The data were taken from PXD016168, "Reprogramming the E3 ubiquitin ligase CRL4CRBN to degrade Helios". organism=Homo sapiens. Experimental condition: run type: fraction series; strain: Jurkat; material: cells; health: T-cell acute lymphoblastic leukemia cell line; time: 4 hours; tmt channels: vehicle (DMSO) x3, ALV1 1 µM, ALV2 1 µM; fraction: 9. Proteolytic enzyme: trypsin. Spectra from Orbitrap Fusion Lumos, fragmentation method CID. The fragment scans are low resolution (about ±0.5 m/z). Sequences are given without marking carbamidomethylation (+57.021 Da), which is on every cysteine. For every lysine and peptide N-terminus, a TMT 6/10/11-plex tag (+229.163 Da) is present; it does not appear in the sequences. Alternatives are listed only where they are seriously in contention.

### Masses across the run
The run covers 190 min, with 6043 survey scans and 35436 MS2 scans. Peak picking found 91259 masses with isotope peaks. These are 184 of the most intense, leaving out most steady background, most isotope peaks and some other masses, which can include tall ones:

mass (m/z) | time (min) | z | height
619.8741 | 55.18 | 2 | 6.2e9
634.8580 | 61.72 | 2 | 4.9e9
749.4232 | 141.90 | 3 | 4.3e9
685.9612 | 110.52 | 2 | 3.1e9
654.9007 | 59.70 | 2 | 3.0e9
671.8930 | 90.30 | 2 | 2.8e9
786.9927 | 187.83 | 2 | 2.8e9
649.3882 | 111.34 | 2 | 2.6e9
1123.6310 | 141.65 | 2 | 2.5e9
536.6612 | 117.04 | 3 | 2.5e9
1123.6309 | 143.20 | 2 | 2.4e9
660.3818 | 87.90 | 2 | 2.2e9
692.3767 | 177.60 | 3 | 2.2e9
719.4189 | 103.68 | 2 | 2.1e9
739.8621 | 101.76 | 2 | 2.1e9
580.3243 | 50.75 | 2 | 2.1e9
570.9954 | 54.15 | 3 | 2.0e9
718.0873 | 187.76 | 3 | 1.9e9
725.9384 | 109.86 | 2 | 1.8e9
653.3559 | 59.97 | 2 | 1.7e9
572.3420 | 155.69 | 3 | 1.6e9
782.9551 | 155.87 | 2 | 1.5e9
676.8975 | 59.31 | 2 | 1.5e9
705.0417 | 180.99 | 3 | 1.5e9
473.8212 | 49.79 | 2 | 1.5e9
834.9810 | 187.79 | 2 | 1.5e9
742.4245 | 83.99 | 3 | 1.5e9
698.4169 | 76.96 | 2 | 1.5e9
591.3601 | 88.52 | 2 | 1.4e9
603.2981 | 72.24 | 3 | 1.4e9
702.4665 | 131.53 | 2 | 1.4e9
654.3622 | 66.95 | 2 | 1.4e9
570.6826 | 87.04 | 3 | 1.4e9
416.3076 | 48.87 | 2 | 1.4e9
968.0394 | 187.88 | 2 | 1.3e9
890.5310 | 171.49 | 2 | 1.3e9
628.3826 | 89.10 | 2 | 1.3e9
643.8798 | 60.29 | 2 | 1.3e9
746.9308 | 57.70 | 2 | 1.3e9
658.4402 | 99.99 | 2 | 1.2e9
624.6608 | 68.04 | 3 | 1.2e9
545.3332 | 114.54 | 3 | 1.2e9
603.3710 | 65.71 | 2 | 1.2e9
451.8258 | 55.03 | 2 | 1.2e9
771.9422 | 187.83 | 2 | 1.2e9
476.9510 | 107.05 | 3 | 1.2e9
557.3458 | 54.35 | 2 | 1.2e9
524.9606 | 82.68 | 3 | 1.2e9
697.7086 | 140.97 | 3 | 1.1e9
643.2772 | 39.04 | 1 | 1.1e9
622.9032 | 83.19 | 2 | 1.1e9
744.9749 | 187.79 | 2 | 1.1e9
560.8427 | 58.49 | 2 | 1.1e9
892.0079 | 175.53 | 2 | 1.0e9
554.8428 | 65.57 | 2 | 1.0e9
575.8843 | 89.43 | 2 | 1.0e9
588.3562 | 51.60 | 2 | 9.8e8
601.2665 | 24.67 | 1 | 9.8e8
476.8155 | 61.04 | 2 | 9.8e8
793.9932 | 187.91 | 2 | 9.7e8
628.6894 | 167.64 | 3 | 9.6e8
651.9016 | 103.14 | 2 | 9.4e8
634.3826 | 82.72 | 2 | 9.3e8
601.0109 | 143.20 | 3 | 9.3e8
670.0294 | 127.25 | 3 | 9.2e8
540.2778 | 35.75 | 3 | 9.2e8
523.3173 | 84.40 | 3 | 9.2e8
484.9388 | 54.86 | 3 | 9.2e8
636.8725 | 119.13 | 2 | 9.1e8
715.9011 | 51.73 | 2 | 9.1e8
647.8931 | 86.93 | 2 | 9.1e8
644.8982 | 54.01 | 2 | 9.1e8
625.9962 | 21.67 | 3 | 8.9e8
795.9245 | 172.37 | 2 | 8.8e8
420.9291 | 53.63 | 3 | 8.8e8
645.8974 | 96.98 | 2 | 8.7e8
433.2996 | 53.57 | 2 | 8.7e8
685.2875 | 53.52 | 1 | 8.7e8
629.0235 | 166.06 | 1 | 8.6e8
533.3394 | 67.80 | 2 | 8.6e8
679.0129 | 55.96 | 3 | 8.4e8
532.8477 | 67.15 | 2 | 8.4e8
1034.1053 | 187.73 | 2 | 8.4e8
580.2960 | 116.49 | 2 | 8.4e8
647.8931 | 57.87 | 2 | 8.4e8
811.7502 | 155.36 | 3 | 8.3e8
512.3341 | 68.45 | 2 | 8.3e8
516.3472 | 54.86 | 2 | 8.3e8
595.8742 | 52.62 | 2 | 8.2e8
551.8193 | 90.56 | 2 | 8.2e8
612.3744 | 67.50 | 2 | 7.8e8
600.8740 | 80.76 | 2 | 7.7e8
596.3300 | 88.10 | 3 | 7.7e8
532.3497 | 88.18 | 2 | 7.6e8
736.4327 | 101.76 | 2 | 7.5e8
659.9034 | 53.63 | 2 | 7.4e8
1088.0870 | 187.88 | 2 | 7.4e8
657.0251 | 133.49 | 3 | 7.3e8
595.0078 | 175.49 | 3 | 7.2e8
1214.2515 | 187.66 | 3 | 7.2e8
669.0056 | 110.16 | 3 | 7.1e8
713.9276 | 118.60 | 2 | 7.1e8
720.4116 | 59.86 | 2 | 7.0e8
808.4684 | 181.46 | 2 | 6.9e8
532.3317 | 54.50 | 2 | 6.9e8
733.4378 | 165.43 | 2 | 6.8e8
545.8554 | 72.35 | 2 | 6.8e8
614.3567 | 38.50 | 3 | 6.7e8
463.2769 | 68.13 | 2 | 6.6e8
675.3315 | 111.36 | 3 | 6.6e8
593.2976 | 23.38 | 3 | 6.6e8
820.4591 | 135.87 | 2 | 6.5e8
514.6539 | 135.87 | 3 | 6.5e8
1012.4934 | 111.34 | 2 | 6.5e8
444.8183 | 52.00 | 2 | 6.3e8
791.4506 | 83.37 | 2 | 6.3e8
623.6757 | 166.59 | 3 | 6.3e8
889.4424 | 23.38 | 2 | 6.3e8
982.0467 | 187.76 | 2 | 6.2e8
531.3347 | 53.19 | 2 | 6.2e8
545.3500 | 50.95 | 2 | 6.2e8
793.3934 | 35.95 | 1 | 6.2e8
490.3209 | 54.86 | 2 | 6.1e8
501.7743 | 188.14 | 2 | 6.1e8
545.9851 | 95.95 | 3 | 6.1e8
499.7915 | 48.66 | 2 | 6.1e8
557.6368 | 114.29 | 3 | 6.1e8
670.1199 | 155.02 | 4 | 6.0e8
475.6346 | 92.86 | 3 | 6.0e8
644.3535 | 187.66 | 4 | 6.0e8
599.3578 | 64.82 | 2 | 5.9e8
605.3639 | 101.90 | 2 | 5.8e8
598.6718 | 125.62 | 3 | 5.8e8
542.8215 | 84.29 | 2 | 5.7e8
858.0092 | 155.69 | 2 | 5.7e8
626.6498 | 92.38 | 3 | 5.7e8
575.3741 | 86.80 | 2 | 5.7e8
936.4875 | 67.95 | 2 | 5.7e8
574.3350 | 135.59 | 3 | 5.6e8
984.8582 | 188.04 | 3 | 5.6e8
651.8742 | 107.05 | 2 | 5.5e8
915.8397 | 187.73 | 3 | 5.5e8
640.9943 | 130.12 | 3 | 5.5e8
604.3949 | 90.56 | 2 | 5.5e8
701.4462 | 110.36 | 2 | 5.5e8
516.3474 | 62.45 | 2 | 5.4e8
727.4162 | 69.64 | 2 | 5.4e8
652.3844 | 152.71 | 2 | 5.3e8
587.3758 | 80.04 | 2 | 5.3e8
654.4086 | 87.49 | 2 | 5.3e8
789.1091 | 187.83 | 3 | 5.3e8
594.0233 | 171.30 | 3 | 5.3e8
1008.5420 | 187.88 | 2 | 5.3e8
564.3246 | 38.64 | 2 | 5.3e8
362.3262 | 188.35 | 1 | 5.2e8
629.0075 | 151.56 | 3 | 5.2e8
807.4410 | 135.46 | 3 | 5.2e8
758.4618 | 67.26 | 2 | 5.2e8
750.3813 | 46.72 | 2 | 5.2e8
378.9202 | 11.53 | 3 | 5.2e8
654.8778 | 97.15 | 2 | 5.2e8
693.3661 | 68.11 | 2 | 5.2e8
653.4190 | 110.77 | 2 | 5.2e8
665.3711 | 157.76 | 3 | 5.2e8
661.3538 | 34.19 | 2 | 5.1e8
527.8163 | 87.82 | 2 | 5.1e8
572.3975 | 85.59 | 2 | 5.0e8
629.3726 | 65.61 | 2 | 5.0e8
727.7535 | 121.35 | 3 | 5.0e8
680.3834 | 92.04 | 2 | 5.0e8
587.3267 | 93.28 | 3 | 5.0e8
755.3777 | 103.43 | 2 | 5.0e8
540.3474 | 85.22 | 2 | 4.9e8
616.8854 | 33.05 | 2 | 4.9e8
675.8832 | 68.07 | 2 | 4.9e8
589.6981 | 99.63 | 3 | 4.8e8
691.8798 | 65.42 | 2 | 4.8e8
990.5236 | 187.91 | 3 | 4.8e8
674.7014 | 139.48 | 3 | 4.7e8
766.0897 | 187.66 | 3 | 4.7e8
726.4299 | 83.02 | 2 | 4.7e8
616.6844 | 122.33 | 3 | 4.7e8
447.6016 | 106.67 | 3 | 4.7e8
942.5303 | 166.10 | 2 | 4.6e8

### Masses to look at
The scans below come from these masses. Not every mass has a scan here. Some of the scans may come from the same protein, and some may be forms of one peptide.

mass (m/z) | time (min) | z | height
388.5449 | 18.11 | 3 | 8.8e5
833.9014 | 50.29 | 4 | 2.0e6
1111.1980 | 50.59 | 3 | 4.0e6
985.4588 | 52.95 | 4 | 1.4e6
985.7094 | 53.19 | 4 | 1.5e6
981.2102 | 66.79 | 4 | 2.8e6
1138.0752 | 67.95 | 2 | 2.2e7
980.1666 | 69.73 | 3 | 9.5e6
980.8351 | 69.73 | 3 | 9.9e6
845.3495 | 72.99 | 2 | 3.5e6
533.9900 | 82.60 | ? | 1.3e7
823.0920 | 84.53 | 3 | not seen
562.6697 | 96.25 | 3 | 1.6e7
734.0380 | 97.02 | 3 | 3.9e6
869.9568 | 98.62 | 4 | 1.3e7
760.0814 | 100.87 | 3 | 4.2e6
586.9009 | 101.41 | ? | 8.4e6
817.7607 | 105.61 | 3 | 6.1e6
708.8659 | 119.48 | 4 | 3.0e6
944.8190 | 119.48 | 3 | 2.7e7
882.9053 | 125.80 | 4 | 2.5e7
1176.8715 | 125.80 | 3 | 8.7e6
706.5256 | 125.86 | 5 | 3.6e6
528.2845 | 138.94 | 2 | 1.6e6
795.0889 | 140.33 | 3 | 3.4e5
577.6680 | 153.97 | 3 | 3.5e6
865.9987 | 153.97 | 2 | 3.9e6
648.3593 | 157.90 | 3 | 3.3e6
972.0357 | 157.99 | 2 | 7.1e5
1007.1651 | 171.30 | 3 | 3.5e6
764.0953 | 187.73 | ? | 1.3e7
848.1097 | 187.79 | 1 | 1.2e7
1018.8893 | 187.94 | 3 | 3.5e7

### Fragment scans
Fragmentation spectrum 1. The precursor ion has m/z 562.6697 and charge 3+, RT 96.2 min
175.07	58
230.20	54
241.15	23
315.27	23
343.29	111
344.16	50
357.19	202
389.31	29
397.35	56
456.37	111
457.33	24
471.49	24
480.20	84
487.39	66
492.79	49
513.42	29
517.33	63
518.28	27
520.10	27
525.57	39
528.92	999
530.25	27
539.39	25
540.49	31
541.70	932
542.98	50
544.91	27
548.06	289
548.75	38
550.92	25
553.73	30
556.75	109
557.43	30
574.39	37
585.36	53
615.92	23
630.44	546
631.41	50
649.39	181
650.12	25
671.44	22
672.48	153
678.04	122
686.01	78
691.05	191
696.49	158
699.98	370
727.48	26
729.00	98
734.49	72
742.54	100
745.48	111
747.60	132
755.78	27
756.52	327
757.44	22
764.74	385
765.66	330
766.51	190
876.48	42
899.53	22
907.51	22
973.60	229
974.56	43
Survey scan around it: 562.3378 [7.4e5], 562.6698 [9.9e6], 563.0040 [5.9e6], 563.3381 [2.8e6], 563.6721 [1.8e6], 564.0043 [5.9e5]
Ranking:
- IITRPMDLQTLR (prob. 0.99)
Source protein: Transcription initiation factor TFIID subunit 1 (TAF1, P21675) (or a close relative)
Peak annotations:
528.92,b7(2+)
630.44,y5
699.98,b10(2+)
756.52,b11(2+)
973.60,y8
357.19,b4(2+)
691.05,b10-H2O(2+)
649.39,b9(2+)
696.49,b4-NH3
672.48,y11(2+)
747.60,b11-H2O(2+)
456.37,b2
343.29,b1
745.48,y6
487.39,y8(2+)
517.33,y4
175.07,y1
585.36,b8(2+)
631.41,y5 isotope
974.56,y8 isotope
876.48,y7
557.43,b3
389.31,y3
518.28,y4 isotope
727.48,y6-H2O
539.39,b3-H2O
471.49,b6(2+)
457.33,b2 isotope
315.27,a1
615.92,y10(2+)

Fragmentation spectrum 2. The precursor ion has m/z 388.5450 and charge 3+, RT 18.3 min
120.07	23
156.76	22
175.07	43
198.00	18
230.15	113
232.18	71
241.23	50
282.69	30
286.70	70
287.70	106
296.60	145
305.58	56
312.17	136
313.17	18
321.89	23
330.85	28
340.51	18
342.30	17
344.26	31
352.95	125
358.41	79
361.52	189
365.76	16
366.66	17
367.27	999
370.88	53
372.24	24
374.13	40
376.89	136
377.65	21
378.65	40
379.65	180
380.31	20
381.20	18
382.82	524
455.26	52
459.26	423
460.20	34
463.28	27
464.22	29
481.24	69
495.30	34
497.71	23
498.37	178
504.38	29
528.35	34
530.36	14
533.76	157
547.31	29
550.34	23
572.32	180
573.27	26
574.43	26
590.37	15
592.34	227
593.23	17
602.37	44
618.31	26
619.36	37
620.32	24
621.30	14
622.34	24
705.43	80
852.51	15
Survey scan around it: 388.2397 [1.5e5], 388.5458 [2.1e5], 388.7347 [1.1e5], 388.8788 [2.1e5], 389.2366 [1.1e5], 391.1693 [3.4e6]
Ranking:
- M(+15.99)SQLFHR (prob. 0.99)
Source protein: E3 ubiquitin-protein ligase TRIP12 (TRIP12, Q14669)
Peak annotations:
382.82,precursor-H2O(3+)
459.26,y3
592.34,b3
572.32,y4
296.60,b3(2+)
312.17,y2
352.95,b4(2+)
230.15,y3(2+)
705.43,b4
286.70,y4(2+)
175.07,y1
460.20,y3 isotope
495.30,b6(2+)
464.22,b2
573.27,y4 isotope
120.07,F immonium
593.23,b3 isotope
852.51,b5

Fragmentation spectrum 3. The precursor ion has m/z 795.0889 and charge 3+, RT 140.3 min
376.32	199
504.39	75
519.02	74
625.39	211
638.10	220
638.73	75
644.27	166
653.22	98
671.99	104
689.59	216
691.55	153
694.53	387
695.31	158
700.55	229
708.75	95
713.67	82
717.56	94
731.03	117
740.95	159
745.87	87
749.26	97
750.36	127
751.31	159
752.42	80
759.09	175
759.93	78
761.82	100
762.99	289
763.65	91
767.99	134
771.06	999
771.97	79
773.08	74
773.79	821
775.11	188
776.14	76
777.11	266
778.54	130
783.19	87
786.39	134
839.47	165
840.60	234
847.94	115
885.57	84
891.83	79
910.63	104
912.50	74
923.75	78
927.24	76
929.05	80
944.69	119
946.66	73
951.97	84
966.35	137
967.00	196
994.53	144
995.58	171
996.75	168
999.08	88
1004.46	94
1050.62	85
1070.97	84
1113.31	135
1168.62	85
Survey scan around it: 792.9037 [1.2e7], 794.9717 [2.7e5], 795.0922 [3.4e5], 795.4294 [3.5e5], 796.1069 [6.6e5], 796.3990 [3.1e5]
Ranking:
- TIGVMTM(+15.99)VHGDNMGLVLPPR (prob. 0.50)
- TIGVM(+15.99)TMVHGDNMGLVLPPR (prob. 0.10)
- anything else (prob. 0.40)
The doubt is over which residue is modified.
Source protein: Bifunctional glutamate/proline--tRNA ligase (EPRS1, P07814), if the peptide is right
Peak annotations under the best match:
694.53,y6
376.32,y7(2+)
751.31,b12(2+) or y7
1168.62,y11

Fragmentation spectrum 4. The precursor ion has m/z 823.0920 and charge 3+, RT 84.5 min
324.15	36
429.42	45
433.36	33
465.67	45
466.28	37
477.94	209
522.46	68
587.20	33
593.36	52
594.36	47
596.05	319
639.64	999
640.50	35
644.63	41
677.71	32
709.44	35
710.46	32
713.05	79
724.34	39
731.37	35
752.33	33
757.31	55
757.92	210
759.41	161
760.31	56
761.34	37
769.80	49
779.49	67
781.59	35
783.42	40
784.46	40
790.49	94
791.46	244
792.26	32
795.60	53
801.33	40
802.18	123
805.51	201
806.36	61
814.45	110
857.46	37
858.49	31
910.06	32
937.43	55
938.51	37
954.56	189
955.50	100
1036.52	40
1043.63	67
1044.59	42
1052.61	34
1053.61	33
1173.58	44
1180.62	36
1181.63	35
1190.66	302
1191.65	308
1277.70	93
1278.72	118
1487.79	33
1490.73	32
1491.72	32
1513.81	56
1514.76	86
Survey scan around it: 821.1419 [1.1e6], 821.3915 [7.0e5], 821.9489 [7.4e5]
Ranking:
- SEHTVFIM(+15.99)PPEPPPDDGK (prob. 0.99)
Source protein: DENN domain-containing protein 4C (DENND4C, Q5VZ89)
Peak annotations:
639.64,y10(2+)
596.05,b8(2+)
1190.66,b8
477.94,y7(2+)
954.56,y7
955.50,y7 isotope
1277.70,y10
713.05,y11(2+)
522.46,b7(2+)
1043.63,b7
1513.81,b11
429.42,y6(2+)
1044.59,b7 isotope
783.42,b5
857.46,y6
1180.62,y9
433.36,y2

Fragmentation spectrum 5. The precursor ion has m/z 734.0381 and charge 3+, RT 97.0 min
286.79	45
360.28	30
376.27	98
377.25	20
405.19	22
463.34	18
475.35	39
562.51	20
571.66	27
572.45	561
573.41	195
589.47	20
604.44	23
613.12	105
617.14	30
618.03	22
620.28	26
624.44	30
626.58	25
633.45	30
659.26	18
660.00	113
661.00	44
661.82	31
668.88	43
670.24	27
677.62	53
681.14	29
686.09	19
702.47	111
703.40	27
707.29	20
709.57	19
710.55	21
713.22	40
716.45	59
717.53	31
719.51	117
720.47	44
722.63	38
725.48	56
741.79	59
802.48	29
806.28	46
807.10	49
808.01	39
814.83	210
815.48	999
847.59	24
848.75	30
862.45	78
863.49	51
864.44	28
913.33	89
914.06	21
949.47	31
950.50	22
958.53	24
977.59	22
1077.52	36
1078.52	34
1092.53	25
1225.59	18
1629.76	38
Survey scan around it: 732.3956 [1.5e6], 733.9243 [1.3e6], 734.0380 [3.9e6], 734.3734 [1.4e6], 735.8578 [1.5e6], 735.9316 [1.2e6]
Ranking:
- MNNCLSQM(+15.99)EQFPVK (prob. 0.99)
Source protein: E3 ubiquitin-protein ligase TRIP12 (TRIP12, Q14669)
Peak annotations:
572.45,y3
814.83,b11(2+)
573.41,y3 isotope
719.51,y4
702.47,y4-NH3
613.12,b8(2+)
376.27,y1
913.33,b13(2+)
862.45,b5
286.79,y3(2+)
720.47,y4 isotope
1077.52,b7
949.47,b6
360.28,y4(2+)
703.40,y4-NH3 isotope
626.58,y8(2+)
847.59,y5
958.53,y6-H2O
950.50,b6 isotope
562.51,y7(2+)
589.47,b3
377.25,y1 isotope

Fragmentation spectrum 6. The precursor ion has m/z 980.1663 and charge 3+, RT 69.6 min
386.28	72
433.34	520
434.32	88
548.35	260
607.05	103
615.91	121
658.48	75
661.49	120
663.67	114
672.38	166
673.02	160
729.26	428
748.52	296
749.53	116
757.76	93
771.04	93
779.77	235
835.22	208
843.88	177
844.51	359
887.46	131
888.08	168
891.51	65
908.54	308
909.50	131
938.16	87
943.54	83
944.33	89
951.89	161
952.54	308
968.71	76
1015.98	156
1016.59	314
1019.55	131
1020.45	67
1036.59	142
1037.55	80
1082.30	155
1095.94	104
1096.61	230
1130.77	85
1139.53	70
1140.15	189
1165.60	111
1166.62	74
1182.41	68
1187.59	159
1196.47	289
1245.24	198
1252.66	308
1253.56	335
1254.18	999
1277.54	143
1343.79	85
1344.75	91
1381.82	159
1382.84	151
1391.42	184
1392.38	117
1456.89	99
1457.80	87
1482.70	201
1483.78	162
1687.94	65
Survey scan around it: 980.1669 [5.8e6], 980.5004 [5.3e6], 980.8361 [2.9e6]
Ranking:
- RPSPSSQSSSLLTESEQCSLDGK (prob. 0.99)
Source protein: Endoribonuclease ZC3H12A (ZC3H12A, Q5D1E8)
Peak annotations:
433.34,y2
729.26,b12(2+)
1253.56,b21(2+)
908.54,y6
1252.66,y9
748.52,y5
1196.47,b20(2+)
548.35,y3
779.77,b13(2+)
835.22,b14-H2O(2+)
1482.70,y11
843.88,b14(2+)
672.38,b11(2+)
1483.78,y11 isotope
951.89,b16(2+)
1381.82,y10
1015.98,b17(2+)
1382.84,y10 isotope
1277.54,y22(2+)
1036.59,y7
909.50,y6 isotope
887.46,b15(2+)
1019.55,y7-NH3
615.91,b10(2+)
661.49,y4
749.53,y5 isotope
1165.60,y8
1095.94,b18(2+)
1456.89,b12
434.32,y2 isotope
1457.80,b12 isotope
1343.79,b11
1130.77,b19-H2O(2+)
1037.55,y7 isotope
1166.62,y8 isotope
386.28,b1
1139.53,b19(2+)
1020.45,y7-NH3 isotope
891.51,y6-NH3

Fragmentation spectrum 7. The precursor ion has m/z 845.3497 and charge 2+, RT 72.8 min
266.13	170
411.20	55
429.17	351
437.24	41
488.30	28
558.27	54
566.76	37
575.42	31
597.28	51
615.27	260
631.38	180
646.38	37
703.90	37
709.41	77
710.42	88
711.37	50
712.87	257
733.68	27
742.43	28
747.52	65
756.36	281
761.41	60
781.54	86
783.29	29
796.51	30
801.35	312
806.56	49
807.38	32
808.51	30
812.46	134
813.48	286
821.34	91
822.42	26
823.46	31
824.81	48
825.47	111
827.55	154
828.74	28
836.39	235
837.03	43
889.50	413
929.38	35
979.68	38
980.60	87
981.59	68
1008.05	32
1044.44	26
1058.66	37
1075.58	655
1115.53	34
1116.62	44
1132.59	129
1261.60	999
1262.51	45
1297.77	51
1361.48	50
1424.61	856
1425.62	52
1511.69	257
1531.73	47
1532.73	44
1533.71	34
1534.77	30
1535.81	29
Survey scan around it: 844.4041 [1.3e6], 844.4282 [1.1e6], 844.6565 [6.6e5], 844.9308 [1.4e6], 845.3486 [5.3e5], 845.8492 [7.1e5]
Ranking:
- VDSDDQWGEYSC (prob. 0.99)
Source protein: Basigin (BSG, P35613)
Peak annotations:
1261.60,b9
1424.61,b10
1075.58,b7
889.50,b6
429.17,y3
801.35,y6
615.27,y5
1511.69,b11
836.39,precursor-H2O(2+)
266.13,y2
1132.59,b8
761.41,b5
411.20,y3-H2O
558.27,y4
1425.62,b10 isotope
597.28,y5-H2O
1361.48,y11
1262.51,b9 isotope
1058.66,b7-NH3
646.38,b4
929.38,y7
1115.53,b8-NH3
783.29,y6-H2O
1044.44,y8

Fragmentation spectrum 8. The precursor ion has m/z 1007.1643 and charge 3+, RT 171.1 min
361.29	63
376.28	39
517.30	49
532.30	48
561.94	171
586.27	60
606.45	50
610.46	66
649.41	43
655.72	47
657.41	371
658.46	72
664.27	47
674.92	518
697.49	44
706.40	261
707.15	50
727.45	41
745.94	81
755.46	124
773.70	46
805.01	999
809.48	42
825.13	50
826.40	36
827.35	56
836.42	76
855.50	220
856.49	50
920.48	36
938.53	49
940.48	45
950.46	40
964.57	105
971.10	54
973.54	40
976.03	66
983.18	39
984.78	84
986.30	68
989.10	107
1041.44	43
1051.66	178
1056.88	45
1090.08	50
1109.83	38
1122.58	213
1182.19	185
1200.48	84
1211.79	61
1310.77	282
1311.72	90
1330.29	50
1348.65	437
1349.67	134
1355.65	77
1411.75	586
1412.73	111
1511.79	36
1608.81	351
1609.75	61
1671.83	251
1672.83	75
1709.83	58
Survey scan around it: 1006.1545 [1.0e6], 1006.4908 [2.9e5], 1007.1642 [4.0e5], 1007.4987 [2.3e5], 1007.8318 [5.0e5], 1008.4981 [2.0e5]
Ranking:
- MPQAPPSLCVTPYPEPSECSWK (prob. 0.99)
Source protein: Valine--tRNA ligase (VARS1, P26640)
Peak annotations:
805.01,y11(2+)
1411.75,b11
674.92,y9(2+)
1348.65,y9
657.41,b4
1608.81,y11
1310.77,b10
706.40,b11(2+)
1671.83,b13
855.50,y12(2+)
1122.58,y7
1182.19,y18(2+)
1051.66,b8
561.94,y7(2+)
1349.67,y9 isotope
1412.73,b11 isotope
989.10,b16-H2O(2+)
1311.72,b10 isotope
984.78,y14(2+)
745.94,b12-H2O(2+)
836.42,b13(2+)
1672.83,b13 isotope
658.46,b4 isotope
976.03,y14-H2O(2+)
361.29,b1
1609.75,y11 isotope
1211.79,b9
586.27,b3
1709.83,y12
1330.29,y21(2+)
940.48,b15-H2O(2+)
697.49,b11-H2O(2+)
649.41,y3
809.48,y4
376.28,y1
1511.79,y10

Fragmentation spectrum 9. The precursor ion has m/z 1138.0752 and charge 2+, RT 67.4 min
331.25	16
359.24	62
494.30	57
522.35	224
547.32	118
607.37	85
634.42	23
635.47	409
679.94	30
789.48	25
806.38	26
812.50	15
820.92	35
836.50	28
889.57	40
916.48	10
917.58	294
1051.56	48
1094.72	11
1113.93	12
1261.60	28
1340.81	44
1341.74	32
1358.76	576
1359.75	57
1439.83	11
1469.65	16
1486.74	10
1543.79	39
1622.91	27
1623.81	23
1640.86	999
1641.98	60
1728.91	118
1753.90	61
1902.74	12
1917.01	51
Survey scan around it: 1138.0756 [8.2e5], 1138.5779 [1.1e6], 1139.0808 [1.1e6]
Ranking:
- EYIPGQPPLSQSSDSSPTR (prob. 0.99)
Source protein: Bifunctional glutamate/proline--tRNA ligase (EPRS1, P07814)
Peak annotations:
1640.86,y16
1358.76,y13
635.47,b3
917.58,b6
522.35,b2
547.32,y5
1728.91,b14
607.37,a3
359.24,b1
1753.90,y17
1641.98,y16 isotope
1359.75,y13 isotope
494.30,a2
1917.01,y18
1051.56,y10
1340.81,y13-H2O
889.57,a6
1543.79,y15
820.92,y16(2+)
679.94,y13(2+)
836.50,y8
1261.60,y12
1622.91,y16-H2O
789.48,b5
331.25,a1
1439.83,b11
1094.72,b8-NH3
1486.74,y14

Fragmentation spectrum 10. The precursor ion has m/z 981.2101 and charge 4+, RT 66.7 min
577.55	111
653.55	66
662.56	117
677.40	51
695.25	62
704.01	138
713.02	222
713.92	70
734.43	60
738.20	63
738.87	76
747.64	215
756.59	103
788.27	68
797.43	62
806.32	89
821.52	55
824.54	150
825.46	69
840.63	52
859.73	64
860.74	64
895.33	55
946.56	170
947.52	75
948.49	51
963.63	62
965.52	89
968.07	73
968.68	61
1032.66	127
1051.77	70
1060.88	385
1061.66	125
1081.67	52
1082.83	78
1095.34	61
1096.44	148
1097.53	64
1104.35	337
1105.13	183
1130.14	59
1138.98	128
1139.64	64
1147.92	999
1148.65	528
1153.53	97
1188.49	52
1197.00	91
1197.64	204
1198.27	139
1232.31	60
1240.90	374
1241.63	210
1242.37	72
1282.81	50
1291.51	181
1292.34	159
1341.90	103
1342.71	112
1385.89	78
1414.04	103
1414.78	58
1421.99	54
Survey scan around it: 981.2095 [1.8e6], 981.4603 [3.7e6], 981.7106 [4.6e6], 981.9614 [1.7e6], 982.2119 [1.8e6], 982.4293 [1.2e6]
Ranking:
- ACTN(+0.98)GSGSMGSTTSVSSGTATAATHAAADLGSPSLQHSR (prob. 0.85)
- anything else (prob. 0.15)
Source protein: E3 ubiquitin-protein ligase TRIP12 (TRIP12, Q14669)
Peak annotations:
1147.92,y24(2+)
1060.88,y22(2+)
1240.90,y26(2+)
1104.35,y23(2+)
1291.51,y27(2+)
824.54,y7
1096.44,b9
577.55,b10(2+)
1341.90,y28(2+) or b12
1414.04,y30(2+)
1153.53,b10
1197.00,y11 or y25(2+)
965.52,b8
825.46,y7 isotope
1097.53,b9 isotope
968.68,y9
734.43,b5
821.52,b6
1081.67,y10
677.40,b4

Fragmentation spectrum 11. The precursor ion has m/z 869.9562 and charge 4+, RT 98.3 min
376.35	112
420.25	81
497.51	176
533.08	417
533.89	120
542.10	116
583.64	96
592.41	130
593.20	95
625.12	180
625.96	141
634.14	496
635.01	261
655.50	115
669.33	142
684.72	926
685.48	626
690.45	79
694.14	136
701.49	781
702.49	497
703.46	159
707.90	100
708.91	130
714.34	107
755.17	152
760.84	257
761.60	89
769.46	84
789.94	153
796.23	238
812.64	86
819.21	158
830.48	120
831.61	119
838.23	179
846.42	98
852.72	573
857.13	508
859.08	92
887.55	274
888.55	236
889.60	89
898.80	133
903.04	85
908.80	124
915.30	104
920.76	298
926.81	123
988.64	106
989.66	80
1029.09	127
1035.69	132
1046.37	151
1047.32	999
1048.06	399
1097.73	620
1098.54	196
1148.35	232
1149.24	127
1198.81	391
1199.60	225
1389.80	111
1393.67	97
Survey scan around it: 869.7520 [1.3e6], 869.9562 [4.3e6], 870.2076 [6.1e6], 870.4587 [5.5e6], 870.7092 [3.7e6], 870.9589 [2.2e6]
Ranking:
- EPAAAVAATATTTPATATTASASASSTGEPEVK (prob. 0.60)
- anything else (prob. 0.40)
Source protein: Forkhead box protein K1 (FOXK1, P85037), if the peptide is right
Peak annotations:
701.49,y4
887.55,y6
669.33,b5
830.48,y5
376.35,y1
988.64,y7
989.66,y7 isotope

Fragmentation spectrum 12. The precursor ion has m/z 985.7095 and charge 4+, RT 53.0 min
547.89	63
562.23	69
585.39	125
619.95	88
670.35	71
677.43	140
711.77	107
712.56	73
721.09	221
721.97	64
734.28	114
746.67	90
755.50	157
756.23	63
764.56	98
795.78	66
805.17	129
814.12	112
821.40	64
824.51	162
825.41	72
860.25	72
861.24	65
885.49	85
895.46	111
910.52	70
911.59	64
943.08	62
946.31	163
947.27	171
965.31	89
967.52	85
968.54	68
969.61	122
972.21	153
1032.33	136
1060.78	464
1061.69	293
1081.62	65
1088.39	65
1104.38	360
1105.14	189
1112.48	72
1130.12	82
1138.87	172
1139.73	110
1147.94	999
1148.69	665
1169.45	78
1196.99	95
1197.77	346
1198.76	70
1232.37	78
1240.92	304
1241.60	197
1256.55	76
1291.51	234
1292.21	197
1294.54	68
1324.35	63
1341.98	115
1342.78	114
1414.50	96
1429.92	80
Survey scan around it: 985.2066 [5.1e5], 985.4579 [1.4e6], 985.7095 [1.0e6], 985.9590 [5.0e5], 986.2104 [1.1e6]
Ranking:
- ACTN(+0.98)GSGSM(+15.99)GSTTSVSSGTATAATHAAADLGSPSLQHSR at M+2 (prob. 0.85)
- anything else (prob. 0.15)
Source protein: E3 ubiquitin-protein ligase TRIP12 (TRIP12, Q14669)
Peak annotations:
1147.94,y24(2+)
1060.78,y22(2+)
1104.38,y23(2+)
1240.92,y26(2+)
1291.51,y27(2+) or b26-H2O(2+)
946.31,y19(2+)
824.51,y7
677.43,b4
1032.33,y21(2+)
585.39,b10(2+)
1341.98,y28(2+)
734.28,b5
1196.99,y25(2+) or b24(2+)
965.31,b8
1169.45,b10
1256.55,b11
1112.48,b9
825.41,y7 isotope
562.23,b3
1081.62,y10
821.40,b6
943.08,y30(3+)

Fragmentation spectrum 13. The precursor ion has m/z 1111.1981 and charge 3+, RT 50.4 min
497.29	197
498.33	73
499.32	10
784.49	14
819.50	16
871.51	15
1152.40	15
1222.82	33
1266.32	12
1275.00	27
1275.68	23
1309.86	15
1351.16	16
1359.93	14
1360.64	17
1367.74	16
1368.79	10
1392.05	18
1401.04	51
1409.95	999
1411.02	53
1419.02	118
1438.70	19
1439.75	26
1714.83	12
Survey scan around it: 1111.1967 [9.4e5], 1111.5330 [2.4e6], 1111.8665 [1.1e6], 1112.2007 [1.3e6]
Ranking:
- AGCSTITDSSSAASTSSSSSAVASASSTVPPGAR (prob. 0.60)
- anything else (prob. 0.40)
Source protein: E3 ubiquitin-protein ligase TRIP12 (TRIP12, Q14669), if the peptide is right
Peak annotations:
497.29,y5
498.33,y5 isotope
1275.00,b26(2+)
1438.70,b13
819.50,b6
871.51,y9
784.49,y8

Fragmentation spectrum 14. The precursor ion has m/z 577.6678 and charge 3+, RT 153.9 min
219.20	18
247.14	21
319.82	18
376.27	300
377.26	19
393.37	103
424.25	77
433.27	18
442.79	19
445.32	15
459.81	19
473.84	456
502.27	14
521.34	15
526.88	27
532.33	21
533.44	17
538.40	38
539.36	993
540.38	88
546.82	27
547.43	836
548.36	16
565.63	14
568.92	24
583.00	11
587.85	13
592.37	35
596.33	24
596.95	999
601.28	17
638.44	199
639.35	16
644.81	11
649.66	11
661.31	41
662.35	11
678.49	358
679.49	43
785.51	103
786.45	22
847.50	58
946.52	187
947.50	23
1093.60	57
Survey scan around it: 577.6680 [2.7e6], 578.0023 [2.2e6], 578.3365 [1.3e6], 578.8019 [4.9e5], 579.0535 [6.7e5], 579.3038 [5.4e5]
Ranking:
- SQFSPAVFVYK (prob. 0.99)
Source protein: Butyrophilin subfamily 2 member A1 (BTN2A1, Q7KYR7) (or a close relative)
Peak annotations:
596.95,b9(2+)
539.36,y2
547.43,b8(2+)
473.84,b7(2+)
678.49,b10(2+)
376.27,y1
638.44,y3
946.52,b7
785.51,y4
393.37,y4(2+)
540.38,y2 isotope
424.25,b6(2+)
847.50,b6
1093.60,b8
661.31,b4-H2O
538.40,b8-H2O(2+)
592.37,b3
526.88,y7(2+)
947.50,b7 isotope
786.45,y4 isotope
377.26,y1 isotope
639.35,y3 isotope
445.32,b2
662.35,b4-H2O isotope

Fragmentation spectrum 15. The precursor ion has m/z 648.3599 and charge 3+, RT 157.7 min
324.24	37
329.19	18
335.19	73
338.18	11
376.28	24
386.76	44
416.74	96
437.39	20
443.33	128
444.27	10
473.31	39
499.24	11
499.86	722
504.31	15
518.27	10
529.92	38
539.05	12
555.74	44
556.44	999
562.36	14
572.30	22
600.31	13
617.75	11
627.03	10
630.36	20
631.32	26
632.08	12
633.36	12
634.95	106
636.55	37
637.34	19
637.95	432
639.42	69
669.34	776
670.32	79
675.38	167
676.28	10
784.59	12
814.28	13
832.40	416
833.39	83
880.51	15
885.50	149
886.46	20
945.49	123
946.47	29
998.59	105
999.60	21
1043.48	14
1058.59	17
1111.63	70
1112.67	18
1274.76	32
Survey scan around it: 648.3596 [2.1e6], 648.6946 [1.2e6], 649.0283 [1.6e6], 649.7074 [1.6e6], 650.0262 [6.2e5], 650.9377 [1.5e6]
Ranking:
- M(+15.99)ANIPLLLYPQDGPR (prob. 0.99)
Source protein: Prosaposin (PSAP, P07602)
Peak annotations:
556.44,b8(2+)
669.34,y6
499.86,b7(2+)
637.95,b9(2+)
832.40,y7
675.38,b4
885.50,b6
443.33,b6(2+)
945.49,y8
634.95,y11(2+)
998.59,b7
416.74,y7(2+)
833.39,y7 isotope
670.32,y6 isotope
335.19,y6(2+)
1111.63,b8
386.76,b5(2+)
473.31,y8(2+)
529.92,y9(2+)
1274.76,b9
946.47,y8 isotope
572.30,y5
999.60,b7 isotope
886.46,b6 isotope
1112.67,b8 isotope
1058.59,y9
676.28,b4 isotope

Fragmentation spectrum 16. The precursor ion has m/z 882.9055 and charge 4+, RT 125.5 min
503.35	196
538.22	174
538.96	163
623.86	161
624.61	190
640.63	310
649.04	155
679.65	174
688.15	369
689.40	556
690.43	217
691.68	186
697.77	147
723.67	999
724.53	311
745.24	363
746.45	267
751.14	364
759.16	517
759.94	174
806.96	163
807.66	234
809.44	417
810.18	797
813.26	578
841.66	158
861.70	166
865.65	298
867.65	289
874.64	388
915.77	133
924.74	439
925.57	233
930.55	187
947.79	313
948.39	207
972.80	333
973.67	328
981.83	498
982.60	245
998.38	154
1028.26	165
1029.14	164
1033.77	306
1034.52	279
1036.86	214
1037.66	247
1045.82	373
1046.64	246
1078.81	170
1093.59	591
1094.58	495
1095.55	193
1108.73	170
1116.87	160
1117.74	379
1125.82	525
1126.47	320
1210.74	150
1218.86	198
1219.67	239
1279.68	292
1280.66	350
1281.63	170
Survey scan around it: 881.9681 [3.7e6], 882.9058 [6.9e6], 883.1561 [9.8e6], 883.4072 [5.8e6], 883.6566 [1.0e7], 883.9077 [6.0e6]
Ranking:
- CIWGPSYWCQNTETAAQCNAVEHCK (prob. 0.99)
Source protein: Prosaposin (PSAP, P07602)
Peak annotations:
1093.59,b7
689.40,b3
1125.82,y17(2+)
981.83,y15(2+)
1094.58,b7 isotope
924.74,y14(2+)
809.44,y12(2+)
1045.82,y16(2+)
972.80,y6
947.79,y22(3+) or b13-H2O(2+)
1033.77,b15-H2O(2+)
1279.68,b8
690.43,b3 isotope
1218.86,y18(2+)
503.35,b2
930.55,b6
623.86,y8(2+)

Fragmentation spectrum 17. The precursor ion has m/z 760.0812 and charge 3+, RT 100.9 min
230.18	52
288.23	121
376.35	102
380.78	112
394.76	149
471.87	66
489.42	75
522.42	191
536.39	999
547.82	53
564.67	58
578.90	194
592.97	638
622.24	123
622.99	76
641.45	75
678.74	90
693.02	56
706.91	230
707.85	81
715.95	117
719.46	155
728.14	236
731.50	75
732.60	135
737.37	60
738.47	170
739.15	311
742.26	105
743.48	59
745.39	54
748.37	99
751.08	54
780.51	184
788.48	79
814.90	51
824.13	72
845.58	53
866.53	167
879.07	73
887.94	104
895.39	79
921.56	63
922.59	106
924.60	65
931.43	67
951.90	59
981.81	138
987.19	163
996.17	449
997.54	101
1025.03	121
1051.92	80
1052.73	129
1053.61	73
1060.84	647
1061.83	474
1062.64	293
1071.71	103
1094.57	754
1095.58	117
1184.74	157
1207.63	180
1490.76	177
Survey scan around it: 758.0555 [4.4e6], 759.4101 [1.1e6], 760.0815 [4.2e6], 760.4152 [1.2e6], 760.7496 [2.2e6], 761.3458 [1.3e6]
Ranking:
- SNKPGELPMFSQSELR (prob. 0.99)
Source protein: Ankyrin repeat- and BTB/POZ domain-containing protein 3 (ABTB3, A6QL63)
Peak annotations:
536.39,b6(2+)
1094.57,y9
592.97,b7(2+)
996.17,b14(2+)
706.91,b9(2+)
780.51,b10(2+)
1207.63,y10
1490.76,y13
866.53,y7
987.19,b14-H2O(2+)
1184.74,b7
719.46,y6
394.76,b3(2+)
981.81,y15(2+)
1052.73,b15(2+)
288.23,y2
1095.58,y9 isotope
922.59,b13-H2O(2+)
887.94,b12(2+)
1071.71,b6
997.54,y8
788.48,b3
641.45,b8(2+)
879.07,b12-H2O(2+)
824.13,b11(2+)
931.43,b13(2+)
471.87,b5(2+)
547.82,y9(2+)
814.90,b11-H2O(2+)

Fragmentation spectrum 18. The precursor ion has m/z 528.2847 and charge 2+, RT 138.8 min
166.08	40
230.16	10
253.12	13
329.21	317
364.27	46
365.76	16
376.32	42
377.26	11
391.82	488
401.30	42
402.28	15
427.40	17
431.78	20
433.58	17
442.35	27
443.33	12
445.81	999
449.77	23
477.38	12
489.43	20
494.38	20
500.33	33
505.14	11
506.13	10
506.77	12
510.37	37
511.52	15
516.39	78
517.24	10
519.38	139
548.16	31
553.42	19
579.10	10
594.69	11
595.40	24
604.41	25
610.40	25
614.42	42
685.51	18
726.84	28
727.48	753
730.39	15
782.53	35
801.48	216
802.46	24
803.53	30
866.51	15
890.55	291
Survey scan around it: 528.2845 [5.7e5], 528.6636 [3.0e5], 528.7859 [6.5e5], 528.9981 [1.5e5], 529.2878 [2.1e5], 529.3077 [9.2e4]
Ranking:
- SEPALYF (prob. 0.85)
- anything else (prob. 0.15)
Source protein: Taperin (TPRN, Q4KMQ1)
Peak annotations:
727.48,b5
329.21,y2
890.55,b6
519.38,precursor-H2O(2+)
614.42,b4
166.08,y1
442.35,y3
610.40,y5

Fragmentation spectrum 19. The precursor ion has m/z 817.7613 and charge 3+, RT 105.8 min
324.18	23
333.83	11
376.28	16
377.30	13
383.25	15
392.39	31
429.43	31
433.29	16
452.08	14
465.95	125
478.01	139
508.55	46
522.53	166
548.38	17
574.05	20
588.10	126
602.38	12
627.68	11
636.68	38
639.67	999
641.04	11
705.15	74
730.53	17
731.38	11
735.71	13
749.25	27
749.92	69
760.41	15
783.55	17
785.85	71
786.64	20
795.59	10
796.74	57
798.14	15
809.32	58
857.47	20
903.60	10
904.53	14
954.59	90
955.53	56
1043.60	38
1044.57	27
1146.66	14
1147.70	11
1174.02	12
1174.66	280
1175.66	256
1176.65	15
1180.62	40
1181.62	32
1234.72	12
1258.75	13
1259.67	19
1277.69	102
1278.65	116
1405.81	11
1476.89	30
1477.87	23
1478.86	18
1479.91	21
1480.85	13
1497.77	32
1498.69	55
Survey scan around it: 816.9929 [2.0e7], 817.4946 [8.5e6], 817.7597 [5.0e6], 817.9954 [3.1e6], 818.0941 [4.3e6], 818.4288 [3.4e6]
Against scan 4, the neutral mass is about 15.99 Da lighter. The peaks in common include that scan's b7(2+), y6, y6(2+), y7, y7(2+), y9, y10 and y10(2+). Shifted by that mass, divided by the ion's charge: that scan's b8 to 1174.66, b8(2+) to 588.10, b11 to 1497.77, y11(2+) to 705.15.
Ranking:
- SEHTVFIMPPEPPPDDGK (prob. 0.99)
Source protein: DENN domain-containing protein 4C (DENND4C, Q5VZ89)
Peak annotations:
639.67,y10(2+)
1174.66,b8
1175.66,b8 isotope
522.53,b7(2+)
478.01,y7(2+)
588.10,b8(2+)
465.95,b6(2+)
1277.69,y10
954.59,y7
705.15,y11(2+)
955.53,y7 isotope
1180.62,y9
1043.60,b7
1497.77,b11
1181.62,y9 isotope
429.43,y6(2+)
392.39,b5(2+)
1044.57,b7 isotope
857.47,y6

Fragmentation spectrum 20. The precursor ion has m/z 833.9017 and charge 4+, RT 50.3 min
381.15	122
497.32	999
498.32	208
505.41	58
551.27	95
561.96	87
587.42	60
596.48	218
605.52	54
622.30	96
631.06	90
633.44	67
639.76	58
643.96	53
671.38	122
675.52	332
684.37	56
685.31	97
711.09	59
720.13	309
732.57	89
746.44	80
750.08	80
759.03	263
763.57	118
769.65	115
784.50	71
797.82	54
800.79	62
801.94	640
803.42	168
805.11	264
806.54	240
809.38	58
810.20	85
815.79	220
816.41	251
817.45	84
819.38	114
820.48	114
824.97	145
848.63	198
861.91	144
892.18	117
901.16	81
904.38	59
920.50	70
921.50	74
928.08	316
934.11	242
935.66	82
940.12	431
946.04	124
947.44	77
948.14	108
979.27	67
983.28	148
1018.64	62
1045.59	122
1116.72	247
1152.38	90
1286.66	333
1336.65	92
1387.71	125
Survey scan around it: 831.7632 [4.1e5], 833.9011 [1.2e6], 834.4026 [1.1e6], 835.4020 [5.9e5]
Ranking:
- AGCSTITDSSSAASTSSSSSAVASASSTVPPGAR at M+1 (prob. 0.90)
Source protein: E3 ubiquitin-protein ligase TRIP12 (TRIP12, Q14669)
Peak annotations:
497.32,y5
720.13,b13(2+)
1116.72,b22(2+)
596.48,y6
498.32,y5 isotope
983.28,y22(2+)
892.18,b17-H2O(2+)
819.38,b6
1152.38,b23(2+)
561.96,b9(2+)
810.20,y18(2+)
935.66,b18-H2O(2+)
901.16,b17(2+)
947.44,y21(2+)
784.50,y8
920.50,b7
1018.64,y23(2+)
587.42,b4-H2O
904.38,y20(2+)
684.37,b12(2+)

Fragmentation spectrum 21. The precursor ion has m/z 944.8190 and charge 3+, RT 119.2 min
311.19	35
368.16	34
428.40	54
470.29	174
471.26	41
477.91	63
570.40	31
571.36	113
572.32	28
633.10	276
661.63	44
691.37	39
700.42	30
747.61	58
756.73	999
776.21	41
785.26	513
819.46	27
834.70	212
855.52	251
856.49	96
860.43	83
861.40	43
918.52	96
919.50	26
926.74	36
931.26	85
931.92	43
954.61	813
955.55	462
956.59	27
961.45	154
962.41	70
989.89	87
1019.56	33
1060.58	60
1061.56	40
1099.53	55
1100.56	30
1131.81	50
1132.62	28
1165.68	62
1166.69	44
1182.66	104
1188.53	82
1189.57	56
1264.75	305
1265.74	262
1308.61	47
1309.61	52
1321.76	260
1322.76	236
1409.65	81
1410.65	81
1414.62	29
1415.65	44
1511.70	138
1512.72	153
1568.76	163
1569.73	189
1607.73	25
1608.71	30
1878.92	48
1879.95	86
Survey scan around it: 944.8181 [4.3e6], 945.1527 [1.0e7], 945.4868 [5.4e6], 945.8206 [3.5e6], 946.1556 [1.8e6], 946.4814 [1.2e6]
Ranking:
- GPSVGEVVPNVGPPEGAVTCETPTPR (prob. 0.99)
Source protein: RNA polymerase II-associated protein 1 (RPAP1, Q9BWH6)
Peak annotations:
756.73,y14(2+)
954.61,b8
785.26,y15(2+)
955.55,b8 isotope
1264.75,b11
633.10,b11(2+)
1265.74,b11 isotope
1321.76,b12
855.52,b7
1322.76,b12 isotope
834.70,y16(2+)
1569.73,y15 isotope
470.29,y4
1568.76,y15
961.45,y8
1512.72,y14 isotope
1511.70,y14
571.36,y5
856.49,b7 isotope
989.89,y19(2+)
931.26,y18-H2O(2+)
860.43,y7
1188.53,y11
962.41,y8 isotope
1165.68,b10
1060.58,y9
1189.57,y11 isotope
1878.92,y18
1166.69,b10 isotope
861.40,y7 isotope
1061.56,y9 isotope
570.40,b4
700.42,y6
1414.62,y13
572.32,y5 isotope

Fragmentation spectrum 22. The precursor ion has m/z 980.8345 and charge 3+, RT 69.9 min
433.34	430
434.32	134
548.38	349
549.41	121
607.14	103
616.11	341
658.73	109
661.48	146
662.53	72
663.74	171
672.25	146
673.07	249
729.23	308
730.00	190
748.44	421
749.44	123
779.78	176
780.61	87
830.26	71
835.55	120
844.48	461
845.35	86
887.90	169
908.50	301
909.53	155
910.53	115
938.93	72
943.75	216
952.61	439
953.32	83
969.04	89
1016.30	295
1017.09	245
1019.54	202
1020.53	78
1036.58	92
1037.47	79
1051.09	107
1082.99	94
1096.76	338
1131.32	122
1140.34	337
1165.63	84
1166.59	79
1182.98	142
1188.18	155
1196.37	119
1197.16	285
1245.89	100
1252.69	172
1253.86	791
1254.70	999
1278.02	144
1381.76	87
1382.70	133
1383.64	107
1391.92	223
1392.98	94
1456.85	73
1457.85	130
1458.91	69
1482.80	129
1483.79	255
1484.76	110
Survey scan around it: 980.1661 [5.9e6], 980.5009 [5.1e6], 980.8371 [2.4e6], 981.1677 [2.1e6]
Ranking:
- RPSPSSQ(+0.98)SSSLLTESEQCSLDGK at M+1 (prob. 0.75)
- RPSPSSQSSSLLTESEQCSLDGK at M+2 (prob. 0.15)
Either deamidation, or the instrument picked a heavier isotope.
Source protein: Endoribonuclease ZC3H12A (ZC3H12A, Q5D1E8)
Peak annotations under the best match:
1253.86,b21(2+)
844.48,b14(2+)
952.61,b16(2+)
433.34,y2
748.44,y5
548.38,y3
1096.76,b18(2+)
1140.34,b19(2+)
729.23,b12(2+)
908.50,y6
673.07,b11(2+)
943.75,b16-H2O(2+)
1019.54,y7-NH3
1252.69,y9
887.90,b15(2+)
909.53,y6 isotope
661.48,y4
1278.02,y22(2+)
434.32,y2 isotope
1457.85,b12
1482.80,y11
749.44,y5 isotope
549.41,y3 isotope
835.55,b14-H2O(2+)
1036.58,y7
1381.76,y10
1165.63,y8
1020.53,y7-NH3 isotope
662.53,y4 isotope
1458.91,b12 isotope

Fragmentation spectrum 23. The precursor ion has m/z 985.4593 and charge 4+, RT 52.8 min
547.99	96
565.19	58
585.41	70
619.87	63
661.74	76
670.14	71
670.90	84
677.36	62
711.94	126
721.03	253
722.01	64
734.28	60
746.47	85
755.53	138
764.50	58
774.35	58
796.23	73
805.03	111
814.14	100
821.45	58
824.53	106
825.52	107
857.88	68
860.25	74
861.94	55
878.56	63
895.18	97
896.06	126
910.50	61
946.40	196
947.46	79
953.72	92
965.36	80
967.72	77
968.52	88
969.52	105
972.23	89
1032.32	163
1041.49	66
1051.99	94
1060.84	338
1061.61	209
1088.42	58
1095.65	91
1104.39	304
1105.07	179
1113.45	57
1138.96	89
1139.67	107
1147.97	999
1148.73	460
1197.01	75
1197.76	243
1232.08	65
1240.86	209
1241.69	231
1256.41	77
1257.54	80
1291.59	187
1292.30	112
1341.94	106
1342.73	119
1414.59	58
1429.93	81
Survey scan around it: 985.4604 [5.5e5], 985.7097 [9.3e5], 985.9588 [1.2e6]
Ranking:
- ACTN(+0.98)GSGSM(+15.99)GSTTSVSSGTATAATHAAADLGSPSLQHSR at M+1 (prob. 0.55)
- anything else (prob. 0.45)
Source protein: E3 ubiquitin-protein ligase TRIP12 (TRIP12, Q14669), if the peptide is right
Peak annotations:
1147.97,y24(2+)
1060.84,y22(2+)
1104.39,y23(2+)
1240.86,y26(2+)
946.40,y19(2+)
1291.59,y27(2+) or b26-H2O(2+)
1032.32,y21(2+)
1341.94,y28(2+)
824.53,y7
968.52,y9
965.36,b8
1256.41,b11
878.56,b7
677.36,b4
734.28,b5
821.45,b6

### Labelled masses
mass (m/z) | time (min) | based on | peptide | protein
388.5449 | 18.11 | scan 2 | M(+15.99)SQLFHR | TRIP12
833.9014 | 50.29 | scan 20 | AGCSTITDSSSAASTSSSSSAVASASSTVPPGAR at M+1 | TRIP12
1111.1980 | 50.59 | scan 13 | AGCSTITDSSSAASTSSSSSAVASASSTVPPGAR (uncertain) | TRIP12, if the peptide is right
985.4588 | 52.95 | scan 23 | ACTN(+0.98)GSGSM(+15.99)GSTTSVSSGTATAATHAAADLGSPSLQHSR at M+1 (uncertain) | TRIP12, if the peptide is right
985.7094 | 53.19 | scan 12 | ACTN(+0.98)GSGSM(+15.99)GSTTSVSSGTATAATHAAADLGSPSLQHSR at M+2 | TRIP12
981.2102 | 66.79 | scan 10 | ACTN(+0.98)GSGSMGSTTSVSSGTATAATHAAADLGSPSLQHSR | TRIP12
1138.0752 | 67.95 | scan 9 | EYIPGQPPLSQSSDSSPTR | EPRS1
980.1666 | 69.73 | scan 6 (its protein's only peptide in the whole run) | RPSPSSQSSSLLTESEQCSLDGK | ZC3H12A (rests on one peptide)
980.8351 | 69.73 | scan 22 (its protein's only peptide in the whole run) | RPSPSSQ(+0.98)SSSLLTESEQCSLDGK at M+1 (uncertain) | ZC3H12A (rests on one peptide)
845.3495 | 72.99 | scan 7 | VDSDDQWGEYSC | BSG
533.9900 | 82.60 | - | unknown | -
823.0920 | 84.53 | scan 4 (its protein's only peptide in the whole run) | SEHTVFIM(+15.99)PPEPPPDDGK | DENND4C (rests on one peptide)
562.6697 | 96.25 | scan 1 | IITRPMDLQTLR | TAF1 (or a close relative)
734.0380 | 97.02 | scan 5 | MNNCLSQM(+15.99)EQFPVK | TRIP12
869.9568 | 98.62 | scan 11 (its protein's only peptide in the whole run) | EPAAAVAATATTTPATATTASASASSTGEPEVK (uncertain) | FOXK1, if the peptide is right (rests on one peptide)
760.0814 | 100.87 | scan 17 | SNKPGELPMFSQSELR | ABTB3
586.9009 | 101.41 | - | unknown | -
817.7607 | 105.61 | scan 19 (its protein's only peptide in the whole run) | SEHTVFIMPPEPPPDDGK | DENND4C (rests on one peptide)
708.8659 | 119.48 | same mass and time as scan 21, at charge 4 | GPSVGEVVPNVGPPEGAVTCETPTPR | RPAP1
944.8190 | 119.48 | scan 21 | GPSVGEVVPNVGPPEGAVTCETPTPR | RPAP1
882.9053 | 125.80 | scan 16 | CIWGPSYWCQNTETAAQCNAVEHCK | PSAP
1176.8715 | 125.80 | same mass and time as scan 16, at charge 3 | CIWGPSYWCQNTETAAQCNAVEHCK | PSAP
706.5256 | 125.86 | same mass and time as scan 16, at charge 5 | CIWGPSYWCQNTETAAQCNAVEHCK | PSAP
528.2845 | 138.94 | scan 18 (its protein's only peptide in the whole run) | SEPALYF | TPRN (rests on one peptide)
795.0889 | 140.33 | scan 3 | TIGVMTM(+15.99)VHGDNMGLVLPPR (uncertain) | EPRS1, if the peptide is right
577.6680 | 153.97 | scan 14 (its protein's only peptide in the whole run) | SQFSPAVFVYK | BTN2A1 (or a close relative) (rests on one peptide)
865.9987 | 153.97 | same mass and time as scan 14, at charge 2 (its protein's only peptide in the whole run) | SQFSPAVFVYK | BTN2A1 (or a close relative) (rests on one peptide)
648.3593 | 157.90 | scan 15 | M(+15.99)ANIPLLLYPQDGPR | PSAP
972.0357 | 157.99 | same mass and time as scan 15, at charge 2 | M(+15.99)ANIPLLLYPQDGPR | PSAP
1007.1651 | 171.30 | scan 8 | MPQAPPSLCVTPYPEPSECSWK | VARS1
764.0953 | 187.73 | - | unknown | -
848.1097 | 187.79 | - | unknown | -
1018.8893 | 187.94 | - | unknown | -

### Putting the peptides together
- Scans 2, 5, 10, 12 and 20: 4 peptides of E3 ubiquitin-protein ligase TRIP12 (TRIP12, Q14669). These scans cover residues 188-221, 423-429, 946-984 and 1222-1235 of its 1992 residues. Scans 13 and 23 may belong here too.
- Scans 15 and 16: 2 peptides of Prosaposin (PSAP, P07602). These scans cover residues 172-186 and 495-519 of its 524 residues.